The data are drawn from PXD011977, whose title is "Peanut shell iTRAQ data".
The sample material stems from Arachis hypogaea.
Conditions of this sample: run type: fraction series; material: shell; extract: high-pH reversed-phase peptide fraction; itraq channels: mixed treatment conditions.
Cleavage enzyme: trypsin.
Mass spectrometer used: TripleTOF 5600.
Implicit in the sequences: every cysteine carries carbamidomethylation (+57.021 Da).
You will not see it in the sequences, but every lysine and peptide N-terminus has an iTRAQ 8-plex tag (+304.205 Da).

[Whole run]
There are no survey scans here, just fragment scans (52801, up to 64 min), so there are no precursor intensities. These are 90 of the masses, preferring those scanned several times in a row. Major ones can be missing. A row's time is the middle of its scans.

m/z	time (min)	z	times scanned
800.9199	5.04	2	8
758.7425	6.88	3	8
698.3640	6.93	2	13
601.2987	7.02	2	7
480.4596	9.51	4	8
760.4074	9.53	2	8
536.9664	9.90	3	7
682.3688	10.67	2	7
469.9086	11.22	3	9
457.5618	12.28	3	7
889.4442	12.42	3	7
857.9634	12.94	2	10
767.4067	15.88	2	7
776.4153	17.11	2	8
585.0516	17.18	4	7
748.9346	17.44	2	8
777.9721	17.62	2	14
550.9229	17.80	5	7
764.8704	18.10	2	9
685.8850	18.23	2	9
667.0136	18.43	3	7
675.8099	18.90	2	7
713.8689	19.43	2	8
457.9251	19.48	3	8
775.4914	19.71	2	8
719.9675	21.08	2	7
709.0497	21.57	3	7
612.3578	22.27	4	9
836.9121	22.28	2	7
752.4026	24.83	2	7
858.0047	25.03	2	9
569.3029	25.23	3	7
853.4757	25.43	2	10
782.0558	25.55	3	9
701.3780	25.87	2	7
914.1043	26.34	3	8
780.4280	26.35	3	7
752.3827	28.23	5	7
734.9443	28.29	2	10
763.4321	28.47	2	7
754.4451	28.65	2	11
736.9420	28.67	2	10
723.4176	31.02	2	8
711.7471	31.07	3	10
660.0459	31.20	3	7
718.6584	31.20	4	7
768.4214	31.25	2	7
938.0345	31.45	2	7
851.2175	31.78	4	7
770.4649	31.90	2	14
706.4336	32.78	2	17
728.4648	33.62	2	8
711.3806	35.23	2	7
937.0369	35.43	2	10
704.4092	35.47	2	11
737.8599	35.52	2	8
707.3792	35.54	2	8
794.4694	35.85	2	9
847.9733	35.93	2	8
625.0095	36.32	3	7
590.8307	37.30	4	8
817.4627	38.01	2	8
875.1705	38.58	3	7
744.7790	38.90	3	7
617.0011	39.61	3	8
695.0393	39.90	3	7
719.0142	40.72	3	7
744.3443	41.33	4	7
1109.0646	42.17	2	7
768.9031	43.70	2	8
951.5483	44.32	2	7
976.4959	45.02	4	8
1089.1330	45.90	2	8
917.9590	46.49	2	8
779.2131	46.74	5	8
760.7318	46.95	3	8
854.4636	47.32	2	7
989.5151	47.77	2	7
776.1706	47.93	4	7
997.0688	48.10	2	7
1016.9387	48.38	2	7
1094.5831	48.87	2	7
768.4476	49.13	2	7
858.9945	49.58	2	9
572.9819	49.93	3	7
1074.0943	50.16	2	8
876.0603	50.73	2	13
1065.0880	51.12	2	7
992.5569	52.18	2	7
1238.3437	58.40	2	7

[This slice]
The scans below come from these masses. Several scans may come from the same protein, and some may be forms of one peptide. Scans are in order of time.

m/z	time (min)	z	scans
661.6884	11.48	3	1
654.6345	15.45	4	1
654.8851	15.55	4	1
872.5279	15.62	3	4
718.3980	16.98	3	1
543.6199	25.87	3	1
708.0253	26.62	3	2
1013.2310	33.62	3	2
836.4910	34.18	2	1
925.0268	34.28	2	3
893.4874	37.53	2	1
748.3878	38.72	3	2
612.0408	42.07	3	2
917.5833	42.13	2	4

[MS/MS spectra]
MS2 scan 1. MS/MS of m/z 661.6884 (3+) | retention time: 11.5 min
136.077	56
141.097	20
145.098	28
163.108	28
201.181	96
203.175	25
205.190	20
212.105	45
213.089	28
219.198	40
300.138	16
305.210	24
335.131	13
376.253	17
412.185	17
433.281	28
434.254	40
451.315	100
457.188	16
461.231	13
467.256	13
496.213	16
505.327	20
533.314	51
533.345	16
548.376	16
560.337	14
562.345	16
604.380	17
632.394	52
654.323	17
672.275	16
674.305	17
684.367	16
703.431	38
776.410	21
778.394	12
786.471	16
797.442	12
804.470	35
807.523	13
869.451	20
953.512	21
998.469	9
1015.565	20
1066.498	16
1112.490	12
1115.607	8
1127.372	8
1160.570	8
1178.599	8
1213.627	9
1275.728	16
Fragment ions:
y1: 451.315
y5: 869.451
b1: 434.254
b2: 533.314
b3: 632.394
b4: 703.431
b5: 804.470
b7: 1015.565
b5-H2O: 786.471
a2: 505.327
tag ion: 305.210
Top hit: EVVATPNVTSDDK, probability 0.99
Source protein: Agenet domain-containing protein (Ahy_B09g096273, A0A444XJI9)

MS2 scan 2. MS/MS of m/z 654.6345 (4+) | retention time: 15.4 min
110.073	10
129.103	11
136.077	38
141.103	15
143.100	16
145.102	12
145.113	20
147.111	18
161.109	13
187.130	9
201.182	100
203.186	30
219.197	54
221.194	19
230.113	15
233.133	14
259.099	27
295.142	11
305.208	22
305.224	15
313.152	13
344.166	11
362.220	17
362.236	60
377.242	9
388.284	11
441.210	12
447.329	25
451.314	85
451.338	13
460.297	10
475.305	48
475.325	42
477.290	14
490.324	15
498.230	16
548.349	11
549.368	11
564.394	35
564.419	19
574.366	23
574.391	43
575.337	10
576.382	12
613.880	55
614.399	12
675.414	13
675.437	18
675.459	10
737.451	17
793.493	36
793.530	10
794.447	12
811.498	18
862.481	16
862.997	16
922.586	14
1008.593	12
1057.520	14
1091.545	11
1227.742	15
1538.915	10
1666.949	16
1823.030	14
Fragment ions:
y1: 451.314
y2: 564.394
y4: 793.493
y6(2+): 475.305
b1: 362.236
b2: 475.325
b3: 574.391
b4: 737.451
b6(2+): 613.880
b9: 1538.915
b10: 1666.949
b11(2+): 862.481
b12: 1823.030
y3-NH3: 675.437
a2: 447.329
internal PTNQ: 441.210
internal PTNQG: 498.230
imm(Y): 136.077
Top hit: GIVYGKPTNQGVTQLK, probability 0.99
Source protein: Ribosomal protein L15 (Ahy_B05g078978, A0A444Z8Q2)

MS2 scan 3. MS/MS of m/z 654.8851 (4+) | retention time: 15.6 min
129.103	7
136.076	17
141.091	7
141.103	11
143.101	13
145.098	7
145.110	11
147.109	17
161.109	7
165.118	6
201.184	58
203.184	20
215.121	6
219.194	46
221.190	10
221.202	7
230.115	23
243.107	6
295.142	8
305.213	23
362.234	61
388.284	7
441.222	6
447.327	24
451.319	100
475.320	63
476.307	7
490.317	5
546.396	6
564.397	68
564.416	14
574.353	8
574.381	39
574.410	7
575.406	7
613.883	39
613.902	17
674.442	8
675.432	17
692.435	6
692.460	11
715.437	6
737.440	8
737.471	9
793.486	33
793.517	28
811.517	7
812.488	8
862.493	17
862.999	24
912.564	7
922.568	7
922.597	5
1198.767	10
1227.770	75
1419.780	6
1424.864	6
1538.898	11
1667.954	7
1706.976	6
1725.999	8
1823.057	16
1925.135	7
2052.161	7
Fragment ions:
y1: 451.319
y2: 564.397
y3: 692.460
y4: 793.517
b1: 362.234
b2: 475.320
b3: 574.381
b4: 737.440
b6(2+): 613.883
b8: 1424.864
b9: 1538.898
b11(2+): 862.493
b12: 1823.057
b14: 2052.161
y3-NH3: 675.432
b11-NH3: 1706.976
a2: 447.327
a3: 546.396
internal NQ: 243.107
imm(Y): 136.076
tag ion: 305.213
b11(2+) 13C: 862.999
Top hit: GIVYGKPTNQGVTQLK with an M+1 precursor, probability 0.60; alternatively GIVYGKPTN[+0.9840]QGVTQLK, probability 0.20; alternatively GIVYGKPTNQ[+0.9840]GVTQLK, probability 0.10
Source protein: Ribosomal protein L15 (Ahy_B05g078978, A0A444Z8Q2)

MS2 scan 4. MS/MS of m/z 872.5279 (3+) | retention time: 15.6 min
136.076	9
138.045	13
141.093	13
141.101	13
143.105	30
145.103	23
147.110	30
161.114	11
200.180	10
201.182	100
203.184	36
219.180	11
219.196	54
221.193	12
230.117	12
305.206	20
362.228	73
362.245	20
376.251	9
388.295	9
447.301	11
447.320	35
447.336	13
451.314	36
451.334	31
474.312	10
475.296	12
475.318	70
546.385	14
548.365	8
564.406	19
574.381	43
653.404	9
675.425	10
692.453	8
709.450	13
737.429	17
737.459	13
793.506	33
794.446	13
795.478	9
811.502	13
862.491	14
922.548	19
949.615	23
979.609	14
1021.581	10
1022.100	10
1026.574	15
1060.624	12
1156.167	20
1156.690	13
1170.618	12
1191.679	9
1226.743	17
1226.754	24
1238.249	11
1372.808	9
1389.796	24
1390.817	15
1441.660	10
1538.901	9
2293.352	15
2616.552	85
Same neutral mass as scan 2, in a different charge state and at about the same time. The peaks in common include scan 2's b3, b4, b9, b11(2+), y1, y2, y4 and y6(2+).
Fragment ions:
y1: 451.314
y2: 564.406
y3: 692.453
y4: 793.506
y6: 949.615
y6(2+): 475.296
y8: 1191.679
y10: 1389.796
y13(2+): 1021.581
b1: 362.228
b2: 475.318
b3: 574.381
b4: 737.459
b6: 1226.754
b9: 1538.901
b11(2+): 862.491
b14(2+): 1026.574
y3-NH3: 675.425
y7-NH3: 1060.624
b7-H2O(2+): 653.404
a2: 447.320
a3: 546.385
a4: 709.450
imm(Y): 136.076
Top hit: GIVYGKPTNQGVTQLK, probability 0.99
Source protein: Ribosomal protein L15 (Ahy_B05g078978, A0A444Z8Q2)

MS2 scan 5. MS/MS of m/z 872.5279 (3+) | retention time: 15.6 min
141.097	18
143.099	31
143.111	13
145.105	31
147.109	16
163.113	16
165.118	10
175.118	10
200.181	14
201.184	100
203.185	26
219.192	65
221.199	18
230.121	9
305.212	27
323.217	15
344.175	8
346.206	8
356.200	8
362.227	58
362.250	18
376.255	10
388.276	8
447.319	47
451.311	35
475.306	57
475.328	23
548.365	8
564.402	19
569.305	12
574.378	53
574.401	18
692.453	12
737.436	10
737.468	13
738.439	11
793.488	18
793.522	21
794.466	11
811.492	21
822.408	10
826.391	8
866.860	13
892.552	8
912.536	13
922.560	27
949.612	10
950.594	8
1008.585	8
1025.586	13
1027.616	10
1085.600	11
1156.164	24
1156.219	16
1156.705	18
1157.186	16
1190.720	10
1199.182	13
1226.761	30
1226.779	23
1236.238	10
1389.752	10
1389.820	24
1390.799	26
The same precursor as scan 4 and at about the same time. The peaks in common include scan 4's b6, y1, y2, y3, y4, y6, y6(2+) and y10.
Fragment ions:
y1: 451.311
y2: 564.402
y3: 692.453
y4: 793.522
y6: 949.612
y6(2+): 475.306
y10: 1389.820
b3: 574.378
b4: 737.436
b5: 794.466
b6: 1226.779
a2: 447.319
prec-NH3(3+): 866.860
tag ion: 305.212
Top hit: GIVYGKPTNQGVTQLK, probability 0.99
Source protein: Ribosomal protein L15 (Ahy_B05g078978, A0A444Z8Q2)

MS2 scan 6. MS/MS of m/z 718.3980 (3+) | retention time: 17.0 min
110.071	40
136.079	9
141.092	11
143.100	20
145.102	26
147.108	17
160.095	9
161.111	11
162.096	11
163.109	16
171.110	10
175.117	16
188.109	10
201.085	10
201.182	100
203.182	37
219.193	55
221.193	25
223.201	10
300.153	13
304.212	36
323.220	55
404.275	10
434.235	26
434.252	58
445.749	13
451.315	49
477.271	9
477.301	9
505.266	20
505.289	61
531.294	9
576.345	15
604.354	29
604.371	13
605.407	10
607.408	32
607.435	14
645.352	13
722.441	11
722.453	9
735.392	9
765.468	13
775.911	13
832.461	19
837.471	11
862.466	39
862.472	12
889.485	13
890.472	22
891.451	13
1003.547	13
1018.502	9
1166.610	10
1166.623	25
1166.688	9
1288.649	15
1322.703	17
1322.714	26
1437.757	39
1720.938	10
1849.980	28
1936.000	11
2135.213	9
Fragment ions:
y1: 175.117
y2: 607.408
y2(2+): 304.212
y3: 722.441
y4: 837.471
y7: 1166.623
y9: 1322.714
b1: 434.252
b2: 505.289
b3: 604.354
y6-H2O(2+): 531.294
a2: 477.301
Top hit: EAVLNGVSLEDDKR, probability 0.99
Source protein: Serine hydroxymethyltransferase (Ahy_Scaffold1g107467, A0A444WW04)

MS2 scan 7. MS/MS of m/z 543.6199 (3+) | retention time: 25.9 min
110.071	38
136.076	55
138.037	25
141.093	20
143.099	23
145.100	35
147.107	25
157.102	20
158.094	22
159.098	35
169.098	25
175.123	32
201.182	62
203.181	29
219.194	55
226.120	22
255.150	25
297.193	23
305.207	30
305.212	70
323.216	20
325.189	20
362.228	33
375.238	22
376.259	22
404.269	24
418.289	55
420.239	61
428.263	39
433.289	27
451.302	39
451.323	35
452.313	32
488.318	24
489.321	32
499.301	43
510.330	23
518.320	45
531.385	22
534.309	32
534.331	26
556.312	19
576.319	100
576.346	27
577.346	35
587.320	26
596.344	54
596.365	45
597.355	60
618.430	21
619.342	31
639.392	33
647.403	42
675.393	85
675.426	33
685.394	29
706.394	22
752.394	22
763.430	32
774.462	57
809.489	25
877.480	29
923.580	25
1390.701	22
Fragment ions: no ion series assigned
Top hit: unidentified

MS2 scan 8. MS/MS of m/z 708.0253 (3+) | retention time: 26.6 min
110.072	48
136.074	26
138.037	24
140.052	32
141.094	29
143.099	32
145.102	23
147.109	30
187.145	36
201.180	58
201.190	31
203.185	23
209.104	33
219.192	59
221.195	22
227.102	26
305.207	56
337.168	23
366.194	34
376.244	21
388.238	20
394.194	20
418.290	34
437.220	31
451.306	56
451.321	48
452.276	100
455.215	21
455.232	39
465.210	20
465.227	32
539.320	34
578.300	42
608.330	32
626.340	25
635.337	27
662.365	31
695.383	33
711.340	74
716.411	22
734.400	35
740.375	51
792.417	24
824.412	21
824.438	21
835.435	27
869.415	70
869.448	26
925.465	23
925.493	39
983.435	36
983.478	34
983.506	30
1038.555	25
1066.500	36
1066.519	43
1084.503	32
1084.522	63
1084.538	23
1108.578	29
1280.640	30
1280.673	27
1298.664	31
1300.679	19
Fragment ions:
y4: 455.232
y7: 711.340
y8: 824.438
y9: 925.465
y10: 1038.555
b1: 452.276
b2: 539.320
b3: 626.340
b4: 740.375
b5: 869.415
b6: 983.478
b7: 1084.522
b9: 1298.664
y4-H2O: 437.220
b3-H2O: 608.330
b7-H2O: 1066.519
b9-H2O: 1280.640
imm(H): 110.072
Top hit: FSSNENTLTLGAQHALD, probability 0.99
Source protein: Mitochondrial outer membrane protein porin (Ahy_B04g073346, A0A444ZQB7)

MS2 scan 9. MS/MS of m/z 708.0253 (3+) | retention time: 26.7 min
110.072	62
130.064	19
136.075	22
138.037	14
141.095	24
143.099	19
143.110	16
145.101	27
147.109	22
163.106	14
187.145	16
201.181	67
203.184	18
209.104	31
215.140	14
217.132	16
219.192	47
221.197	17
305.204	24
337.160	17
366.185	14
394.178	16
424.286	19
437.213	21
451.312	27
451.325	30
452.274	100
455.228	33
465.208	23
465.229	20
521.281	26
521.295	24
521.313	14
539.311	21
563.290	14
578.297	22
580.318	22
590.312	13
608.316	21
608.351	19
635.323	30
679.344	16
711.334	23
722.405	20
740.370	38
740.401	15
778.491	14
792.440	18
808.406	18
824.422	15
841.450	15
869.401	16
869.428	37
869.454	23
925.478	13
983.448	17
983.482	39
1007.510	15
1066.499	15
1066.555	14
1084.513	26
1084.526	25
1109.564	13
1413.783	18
The same precursor as scan 8 and at about the same time. Recurring here: that scan's b2, b5, b6, b7, y4, y7, y8 and y9.
Fragment ions:
y4: 455.228
y7: 711.334
y8: 824.422
y9: 925.478
b1: 452.274
b2: 539.311
b4: 740.401
b5: 869.428
b6: 983.482
b7: 1084.526
y4-H2O: 437.213
y14-NH3(2+): 740.370
b2-H2O: 521.295
b7-H2O: 1066.499
a1: 424.286
internal AQH: 337.160
imm(H): 110.072
Top hit: FSSNENTLTLGAQHALD, probability 0.99
Source protein: Mitochondrial outer membrane protein porin (Ahy_B04g073346, A0A444ZQB7)

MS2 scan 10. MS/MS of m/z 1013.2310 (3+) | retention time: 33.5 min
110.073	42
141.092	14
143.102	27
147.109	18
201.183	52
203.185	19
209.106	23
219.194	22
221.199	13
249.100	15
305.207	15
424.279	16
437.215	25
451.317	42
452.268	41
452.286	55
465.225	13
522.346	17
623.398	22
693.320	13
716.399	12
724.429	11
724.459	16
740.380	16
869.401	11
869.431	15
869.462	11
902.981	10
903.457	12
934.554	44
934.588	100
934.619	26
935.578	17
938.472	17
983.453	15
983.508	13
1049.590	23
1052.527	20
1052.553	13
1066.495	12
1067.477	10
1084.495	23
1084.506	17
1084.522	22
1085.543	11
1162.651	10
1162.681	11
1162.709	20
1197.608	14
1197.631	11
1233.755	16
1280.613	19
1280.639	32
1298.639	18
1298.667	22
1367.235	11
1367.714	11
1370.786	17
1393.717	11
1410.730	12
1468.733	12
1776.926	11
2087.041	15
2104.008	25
Against scan 8, this peptide measures about 915.62 Da heavier. Shared peaks include scan 8's b1, b4, b5, b7 and b9.
Fragment ions:
y1: 451.317
y2: 522.346
y3: 623.398
y4: 724.459
y6: 934.588
y8: 1162.709
y9: 1233.755
y10: 1370.786
b1: 452.286
b4: 740.380
b5: 869.431
b7: 1084.522
b8: 1197.608
b9: 1298.639
b11: 1468.733
b15(2+): 938.472
b17(2+): 1052.527
y20-H2O(2+): 1197.631
b7-H2O: 1066.495
b7-NH3: 1067.477
b9-H2O: 1280.639
b10-H2O: 1393.717
b17-NH3: 2087.041
a1: 424.279
internal HALD: 437.215
imm(H): 110.073
Top hit: FSSNENTLTLGAQHALDPLTTAK, probability 0.99
Source protein: Mitochondrial outer membrane protein porin (Ahy_B04g073346, A0A444ZQB7)

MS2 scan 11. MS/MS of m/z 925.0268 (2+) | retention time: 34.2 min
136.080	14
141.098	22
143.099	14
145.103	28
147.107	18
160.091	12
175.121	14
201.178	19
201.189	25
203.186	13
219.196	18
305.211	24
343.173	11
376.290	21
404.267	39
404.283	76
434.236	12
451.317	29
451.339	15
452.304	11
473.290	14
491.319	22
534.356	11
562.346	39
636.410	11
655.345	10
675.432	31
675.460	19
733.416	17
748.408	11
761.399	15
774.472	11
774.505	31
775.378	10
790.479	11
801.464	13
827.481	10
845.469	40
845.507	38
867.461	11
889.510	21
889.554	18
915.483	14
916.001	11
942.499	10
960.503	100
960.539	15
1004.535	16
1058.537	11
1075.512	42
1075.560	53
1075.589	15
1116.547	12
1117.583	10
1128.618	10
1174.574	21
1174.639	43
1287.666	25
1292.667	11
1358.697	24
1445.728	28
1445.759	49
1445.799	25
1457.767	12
Fragment ions:
y1: 175.121
y5: 473.290
y9: 845.469
y10: 960.503
y13: 1287.666
y15: 1445.759
b1: 404.283
b2: 491.319
b3: 562.346
b4: 675.432
b5: 774.505
y4-NH3: 343.173
y9-H2O: 827.481
y10-H2O: 942.499
a1: 376.290
a3: 534.356
prec-H2O(2+): 916.001
tag ion: 305.211
Top hit: VSALVN[+0.9840]DTIGTLAGGR, probability 0.98
Source protein: Phosphotransferase (Ahy_A03g014503, A0A445DXW4)

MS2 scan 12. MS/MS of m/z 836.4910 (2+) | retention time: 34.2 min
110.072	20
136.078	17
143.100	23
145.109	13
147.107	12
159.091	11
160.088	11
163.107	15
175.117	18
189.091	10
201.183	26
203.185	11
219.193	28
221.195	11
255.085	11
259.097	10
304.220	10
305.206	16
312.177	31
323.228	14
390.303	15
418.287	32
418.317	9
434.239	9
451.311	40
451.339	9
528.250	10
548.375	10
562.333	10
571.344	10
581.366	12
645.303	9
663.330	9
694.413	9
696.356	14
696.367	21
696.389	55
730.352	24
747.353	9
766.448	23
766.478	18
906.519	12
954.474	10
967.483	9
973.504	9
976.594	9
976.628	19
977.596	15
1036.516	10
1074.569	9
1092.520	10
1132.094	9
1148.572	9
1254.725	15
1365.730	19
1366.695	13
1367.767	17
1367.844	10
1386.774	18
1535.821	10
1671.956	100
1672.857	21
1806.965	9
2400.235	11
Fragment ions:
y1: 451.311
y4: 766.478
y6: 976.628
y8: 1254.725
b2: 581.366
b3: 696.389
b5: 906.519
a1: 390.303
imm(Y): 136.078
Top hit: LYDPLPFAK, probability 0.99
Source protein: Nuclear pore complex protein NUP1 (Ahy_A07g032589, A0A445C747)

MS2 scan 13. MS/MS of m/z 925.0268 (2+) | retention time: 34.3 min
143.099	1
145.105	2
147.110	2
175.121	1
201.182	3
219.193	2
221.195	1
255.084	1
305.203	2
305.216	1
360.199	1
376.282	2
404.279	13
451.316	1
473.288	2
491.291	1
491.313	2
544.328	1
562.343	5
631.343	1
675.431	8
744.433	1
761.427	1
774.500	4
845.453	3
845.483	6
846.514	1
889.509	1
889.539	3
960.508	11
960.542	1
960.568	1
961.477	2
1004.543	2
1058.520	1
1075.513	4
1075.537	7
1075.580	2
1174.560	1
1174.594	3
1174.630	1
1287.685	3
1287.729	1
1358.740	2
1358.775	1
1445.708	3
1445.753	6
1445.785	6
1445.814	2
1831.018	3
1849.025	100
Same precursor as scan 11 and at about the same time. Shared peaks include scan 11's b4, b5, y1, y5, y9, y10, y13 and y15.
Fragment ions:
y1: 175.121
y4: 360.199
y5: 473.288
y7: 631.343
y8: 744.433
y9: 845.483
y10: 960.508
y11: 1075.537
y12: 1174.594
y13: 1287.685
y14: 1358.740
y15: 1445.753
b1: 404.279
b2: 491.313
b3: 562.343
b4: 675.431
b5: 774.500
b6: 889.539
b7: 1004.543
y11-NH3: 1058.520
a1: 376.282
prec: 1849.025
Top hit: VSALVN[+0.9840]DTIGTLAGGR, probability 0.99
Source protein: Phosphotransferase (Ahy_A03g014503, A0A445DXW4)

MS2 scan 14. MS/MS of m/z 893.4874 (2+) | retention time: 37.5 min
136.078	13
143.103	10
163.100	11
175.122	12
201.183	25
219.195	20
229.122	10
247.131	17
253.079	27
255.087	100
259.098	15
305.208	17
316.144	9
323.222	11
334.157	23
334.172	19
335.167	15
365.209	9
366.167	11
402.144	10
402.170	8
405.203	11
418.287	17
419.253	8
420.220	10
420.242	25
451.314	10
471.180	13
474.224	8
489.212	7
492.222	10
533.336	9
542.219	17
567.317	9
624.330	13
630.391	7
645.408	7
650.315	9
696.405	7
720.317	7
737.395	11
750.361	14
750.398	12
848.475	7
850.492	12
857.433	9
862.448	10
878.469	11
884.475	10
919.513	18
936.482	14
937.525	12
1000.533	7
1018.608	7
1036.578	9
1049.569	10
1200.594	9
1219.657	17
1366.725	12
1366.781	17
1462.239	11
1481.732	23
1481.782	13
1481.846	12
Fragment ions:
y1: 175.122
y8: 936.482
y9: 1049.569
y11: 1219.657
y12: 1366.725
b1: 420.242
b2: 567.317
b3: 624.330
b5: 850.492
b6: 937.525
b7: 1036.578
b6-H2O: 919.513
b7-H2O: 1018.608
prec-H2O(2+): 884.475
imm(Y): 136.078
Top hit: DFGLISVPEVSYR, probability 0.99
Source protein: protein-serine/threonine phosphatase (Ahy_B04g073666, A0A444ZR02)

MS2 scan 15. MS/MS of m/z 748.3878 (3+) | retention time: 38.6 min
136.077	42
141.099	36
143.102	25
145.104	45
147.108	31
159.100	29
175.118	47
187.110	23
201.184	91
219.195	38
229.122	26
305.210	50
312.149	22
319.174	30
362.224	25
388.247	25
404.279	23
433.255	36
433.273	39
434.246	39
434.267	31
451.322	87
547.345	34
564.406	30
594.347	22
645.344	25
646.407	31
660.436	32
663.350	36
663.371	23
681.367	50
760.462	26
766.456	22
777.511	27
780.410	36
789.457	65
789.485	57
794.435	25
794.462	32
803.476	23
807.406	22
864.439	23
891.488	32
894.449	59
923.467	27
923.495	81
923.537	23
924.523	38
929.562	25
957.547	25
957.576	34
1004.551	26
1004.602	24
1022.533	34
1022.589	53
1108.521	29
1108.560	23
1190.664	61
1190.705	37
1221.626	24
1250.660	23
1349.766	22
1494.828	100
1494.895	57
Fragment ions:
y1: 175.118
y3: 319.174
y7: 807.406
y8: 894.449
y10: 1108.521
y11: 1221.626
b3: 594.347
b4: 681.367
b5: 794.462
b6: 923.495
b9: 1250.660
b10: 1349.766
b4-H2O: 663.371
b7-H2O: 1004.551
a5: 766.456
tag ion: 305.210
Top hit: TTSSLEVIDVSNNFISGR, probability 0.99
Source protein: Leucine-rich repeat-containing N-terminal plant-type domain-containing protein (Ahy_A09g041847, A0A445BDY6)

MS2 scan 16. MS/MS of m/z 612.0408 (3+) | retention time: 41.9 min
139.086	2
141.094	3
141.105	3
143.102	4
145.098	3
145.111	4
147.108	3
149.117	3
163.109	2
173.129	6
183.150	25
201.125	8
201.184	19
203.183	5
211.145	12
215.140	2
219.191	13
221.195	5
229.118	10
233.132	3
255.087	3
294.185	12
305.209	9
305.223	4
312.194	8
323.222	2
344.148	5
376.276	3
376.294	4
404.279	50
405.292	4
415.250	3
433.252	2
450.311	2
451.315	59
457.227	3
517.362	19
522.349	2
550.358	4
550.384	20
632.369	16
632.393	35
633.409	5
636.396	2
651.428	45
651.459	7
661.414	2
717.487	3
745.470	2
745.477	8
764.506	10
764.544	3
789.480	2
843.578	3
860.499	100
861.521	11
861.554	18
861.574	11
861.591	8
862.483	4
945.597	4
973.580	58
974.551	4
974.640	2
Fragment ions:
y1: 451.315
y2: 550.384
y3: 651.428
y4: 764.506
y5: 861.574
y6: 974.640
b1: 404.279
b2: 517.362
b3: 632.393
b4: 745.477
b5: 860.499
b6: 973.580
y3-H2O: 633.409
internal IT: 215.140
internal ID: 229.118
internal IDLD: 457.227
tag ion: 305.209
Top hit: VIDLDLPITVK, probability 0.99
Source protein: Elongation factor P (Ahy_B04g071471, A0A444ZKS3)

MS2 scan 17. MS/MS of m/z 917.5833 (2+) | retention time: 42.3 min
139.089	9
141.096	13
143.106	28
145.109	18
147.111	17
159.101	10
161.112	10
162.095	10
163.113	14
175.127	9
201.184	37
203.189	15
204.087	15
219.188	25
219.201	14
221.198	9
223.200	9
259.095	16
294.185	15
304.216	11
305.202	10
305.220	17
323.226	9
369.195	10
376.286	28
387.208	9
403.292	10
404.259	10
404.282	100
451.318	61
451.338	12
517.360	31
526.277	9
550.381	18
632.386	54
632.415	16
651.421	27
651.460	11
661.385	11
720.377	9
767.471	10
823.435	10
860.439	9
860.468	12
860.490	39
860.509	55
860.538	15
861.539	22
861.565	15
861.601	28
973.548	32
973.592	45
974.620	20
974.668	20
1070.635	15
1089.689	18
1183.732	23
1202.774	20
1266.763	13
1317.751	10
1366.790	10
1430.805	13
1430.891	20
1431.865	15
The same neutral mass as scan 16, in a different charge state and at about the same time. Shared peaks include that scan's b2, b3, b5, b6, y1, y2, y3 and y5.
Fragment ions:
y1: 451.318
y2: 550.381
y3: 651.421
y5: 861.565
y6: 974.668
y7: 1089.689
y8: 1202.774
y10: 1430.891
b1: 404.282
b2: 517.360
b3: 632.386
b5: 860.509
b6: 973.592
b7: 1070.635
b8: 1183.732
b9-H2O: 1266.763
a1: 376.286
Top hit: VIDLDLPITVK, probability 0.99
Source protein: Elongation factor P (Ahy_B04g071471, A0A444ZKS3)

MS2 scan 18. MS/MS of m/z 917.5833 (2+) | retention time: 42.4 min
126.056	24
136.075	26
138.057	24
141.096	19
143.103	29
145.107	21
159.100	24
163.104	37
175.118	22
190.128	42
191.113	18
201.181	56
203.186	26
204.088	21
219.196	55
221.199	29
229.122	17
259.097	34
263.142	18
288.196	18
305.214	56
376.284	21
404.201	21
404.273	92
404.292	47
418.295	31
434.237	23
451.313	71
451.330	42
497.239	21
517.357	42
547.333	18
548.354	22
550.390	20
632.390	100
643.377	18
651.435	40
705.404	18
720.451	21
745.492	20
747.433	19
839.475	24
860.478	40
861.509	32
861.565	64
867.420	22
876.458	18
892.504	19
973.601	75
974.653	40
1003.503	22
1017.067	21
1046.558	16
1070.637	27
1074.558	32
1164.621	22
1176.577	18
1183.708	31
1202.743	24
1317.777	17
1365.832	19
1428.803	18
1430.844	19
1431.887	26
Same precursor as scan 17 and at about the same time. The peaks in common include that scan's b6, b7, b8, y1, y2, y3, y5 and y6.
Fragment ions:
y1: 451.313
y2: 550.390
y3: 651.435
y5: 861.565
y6: 974.653
y8: 1202.743
y9: 1317.777
y10: 1430.844
b1: 404.273
b2: 517.357
b3: 632.390
b6: 973.601
b7: 1070.637
b8: 1183.708
b10-H2O: 1365.832
a1: 376.284
Top hit: VIDLDLPITVK, probability 0.99
Source protein: Elongation factor P (Ahy_B04g071471, A0A444ZKS3)

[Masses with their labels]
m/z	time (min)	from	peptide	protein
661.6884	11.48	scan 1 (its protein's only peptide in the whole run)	EVVATPNVTSDDK	Agenet domain-containing protein (A0A444XJI9) (rests on one peptide)
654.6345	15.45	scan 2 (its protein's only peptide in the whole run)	GIVYGKPTNQGVTQLK	Ribosomal protein L15 (A0A444Z8Q2) (rests on one peptide)
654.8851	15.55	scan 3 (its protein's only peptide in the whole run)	GIVYGKPTNQGVTQLK with an M+1 precursor (modification uncertain)	Ribosomal protein L15 (A0A444Z8Q2) (rests on one peptide)
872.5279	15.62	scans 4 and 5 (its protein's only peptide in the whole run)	GIVYGKPTNQGVTQLK	Ribosomal protein L15 (A0A444Z8Q2) (rests on one peptide)
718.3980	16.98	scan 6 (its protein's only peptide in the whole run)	EAVLNGVSLEDDKR	Serine hydroxymethyltransferase (A0A444WW04) (rests on one peptide)
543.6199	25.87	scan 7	unknown	-
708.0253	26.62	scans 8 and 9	FSSNENTLTLGAQHALD	Mitochondrial outer membrane protein porin (A0A444ZQB7)
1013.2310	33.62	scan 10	FSSNENTLTLGAQHALDPLTTAK	Mitochondrial outer membrane protein porin (A0A444ZQB7)
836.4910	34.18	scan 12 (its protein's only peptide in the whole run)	LYDPLPFAK	Nuclear pore complex protein NUP1 (A0A445C747) (rests on one peptide)
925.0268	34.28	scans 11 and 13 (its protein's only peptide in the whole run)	VSALVN[+0.9840]DTIGTLAGGR	Phosphotransferase (A0A445DXW4) (rests on one peptide)
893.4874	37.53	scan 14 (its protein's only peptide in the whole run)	DFGLISVPEVSYR	protein-serine/threonine phosphatase (A0A444ZR02) (rests on one peptide)
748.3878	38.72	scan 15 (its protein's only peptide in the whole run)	TTSSLEVIDVSNNFISGR	Leucine-rich repeat-containing N-terminal plant-type domain-containing protein (A0A445BDY6) (rests on one peptide)
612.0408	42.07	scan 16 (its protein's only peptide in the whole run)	VIDLDLPITVK	Elongation factor P (A0A444ZKS3) (rests on one peptide)
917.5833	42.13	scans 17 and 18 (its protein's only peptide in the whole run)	VIDLDLPITVK	Elongation factor P (A0A444ZKS3) (rests on one peptide)

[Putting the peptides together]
- Scans 8, 9 and 10: 2 peptides of Mitochondrial outer membrane protein porin (Ahy_B04g073346, A0A444ZQB7). These scans cover residues 206-228 of its 366 residues.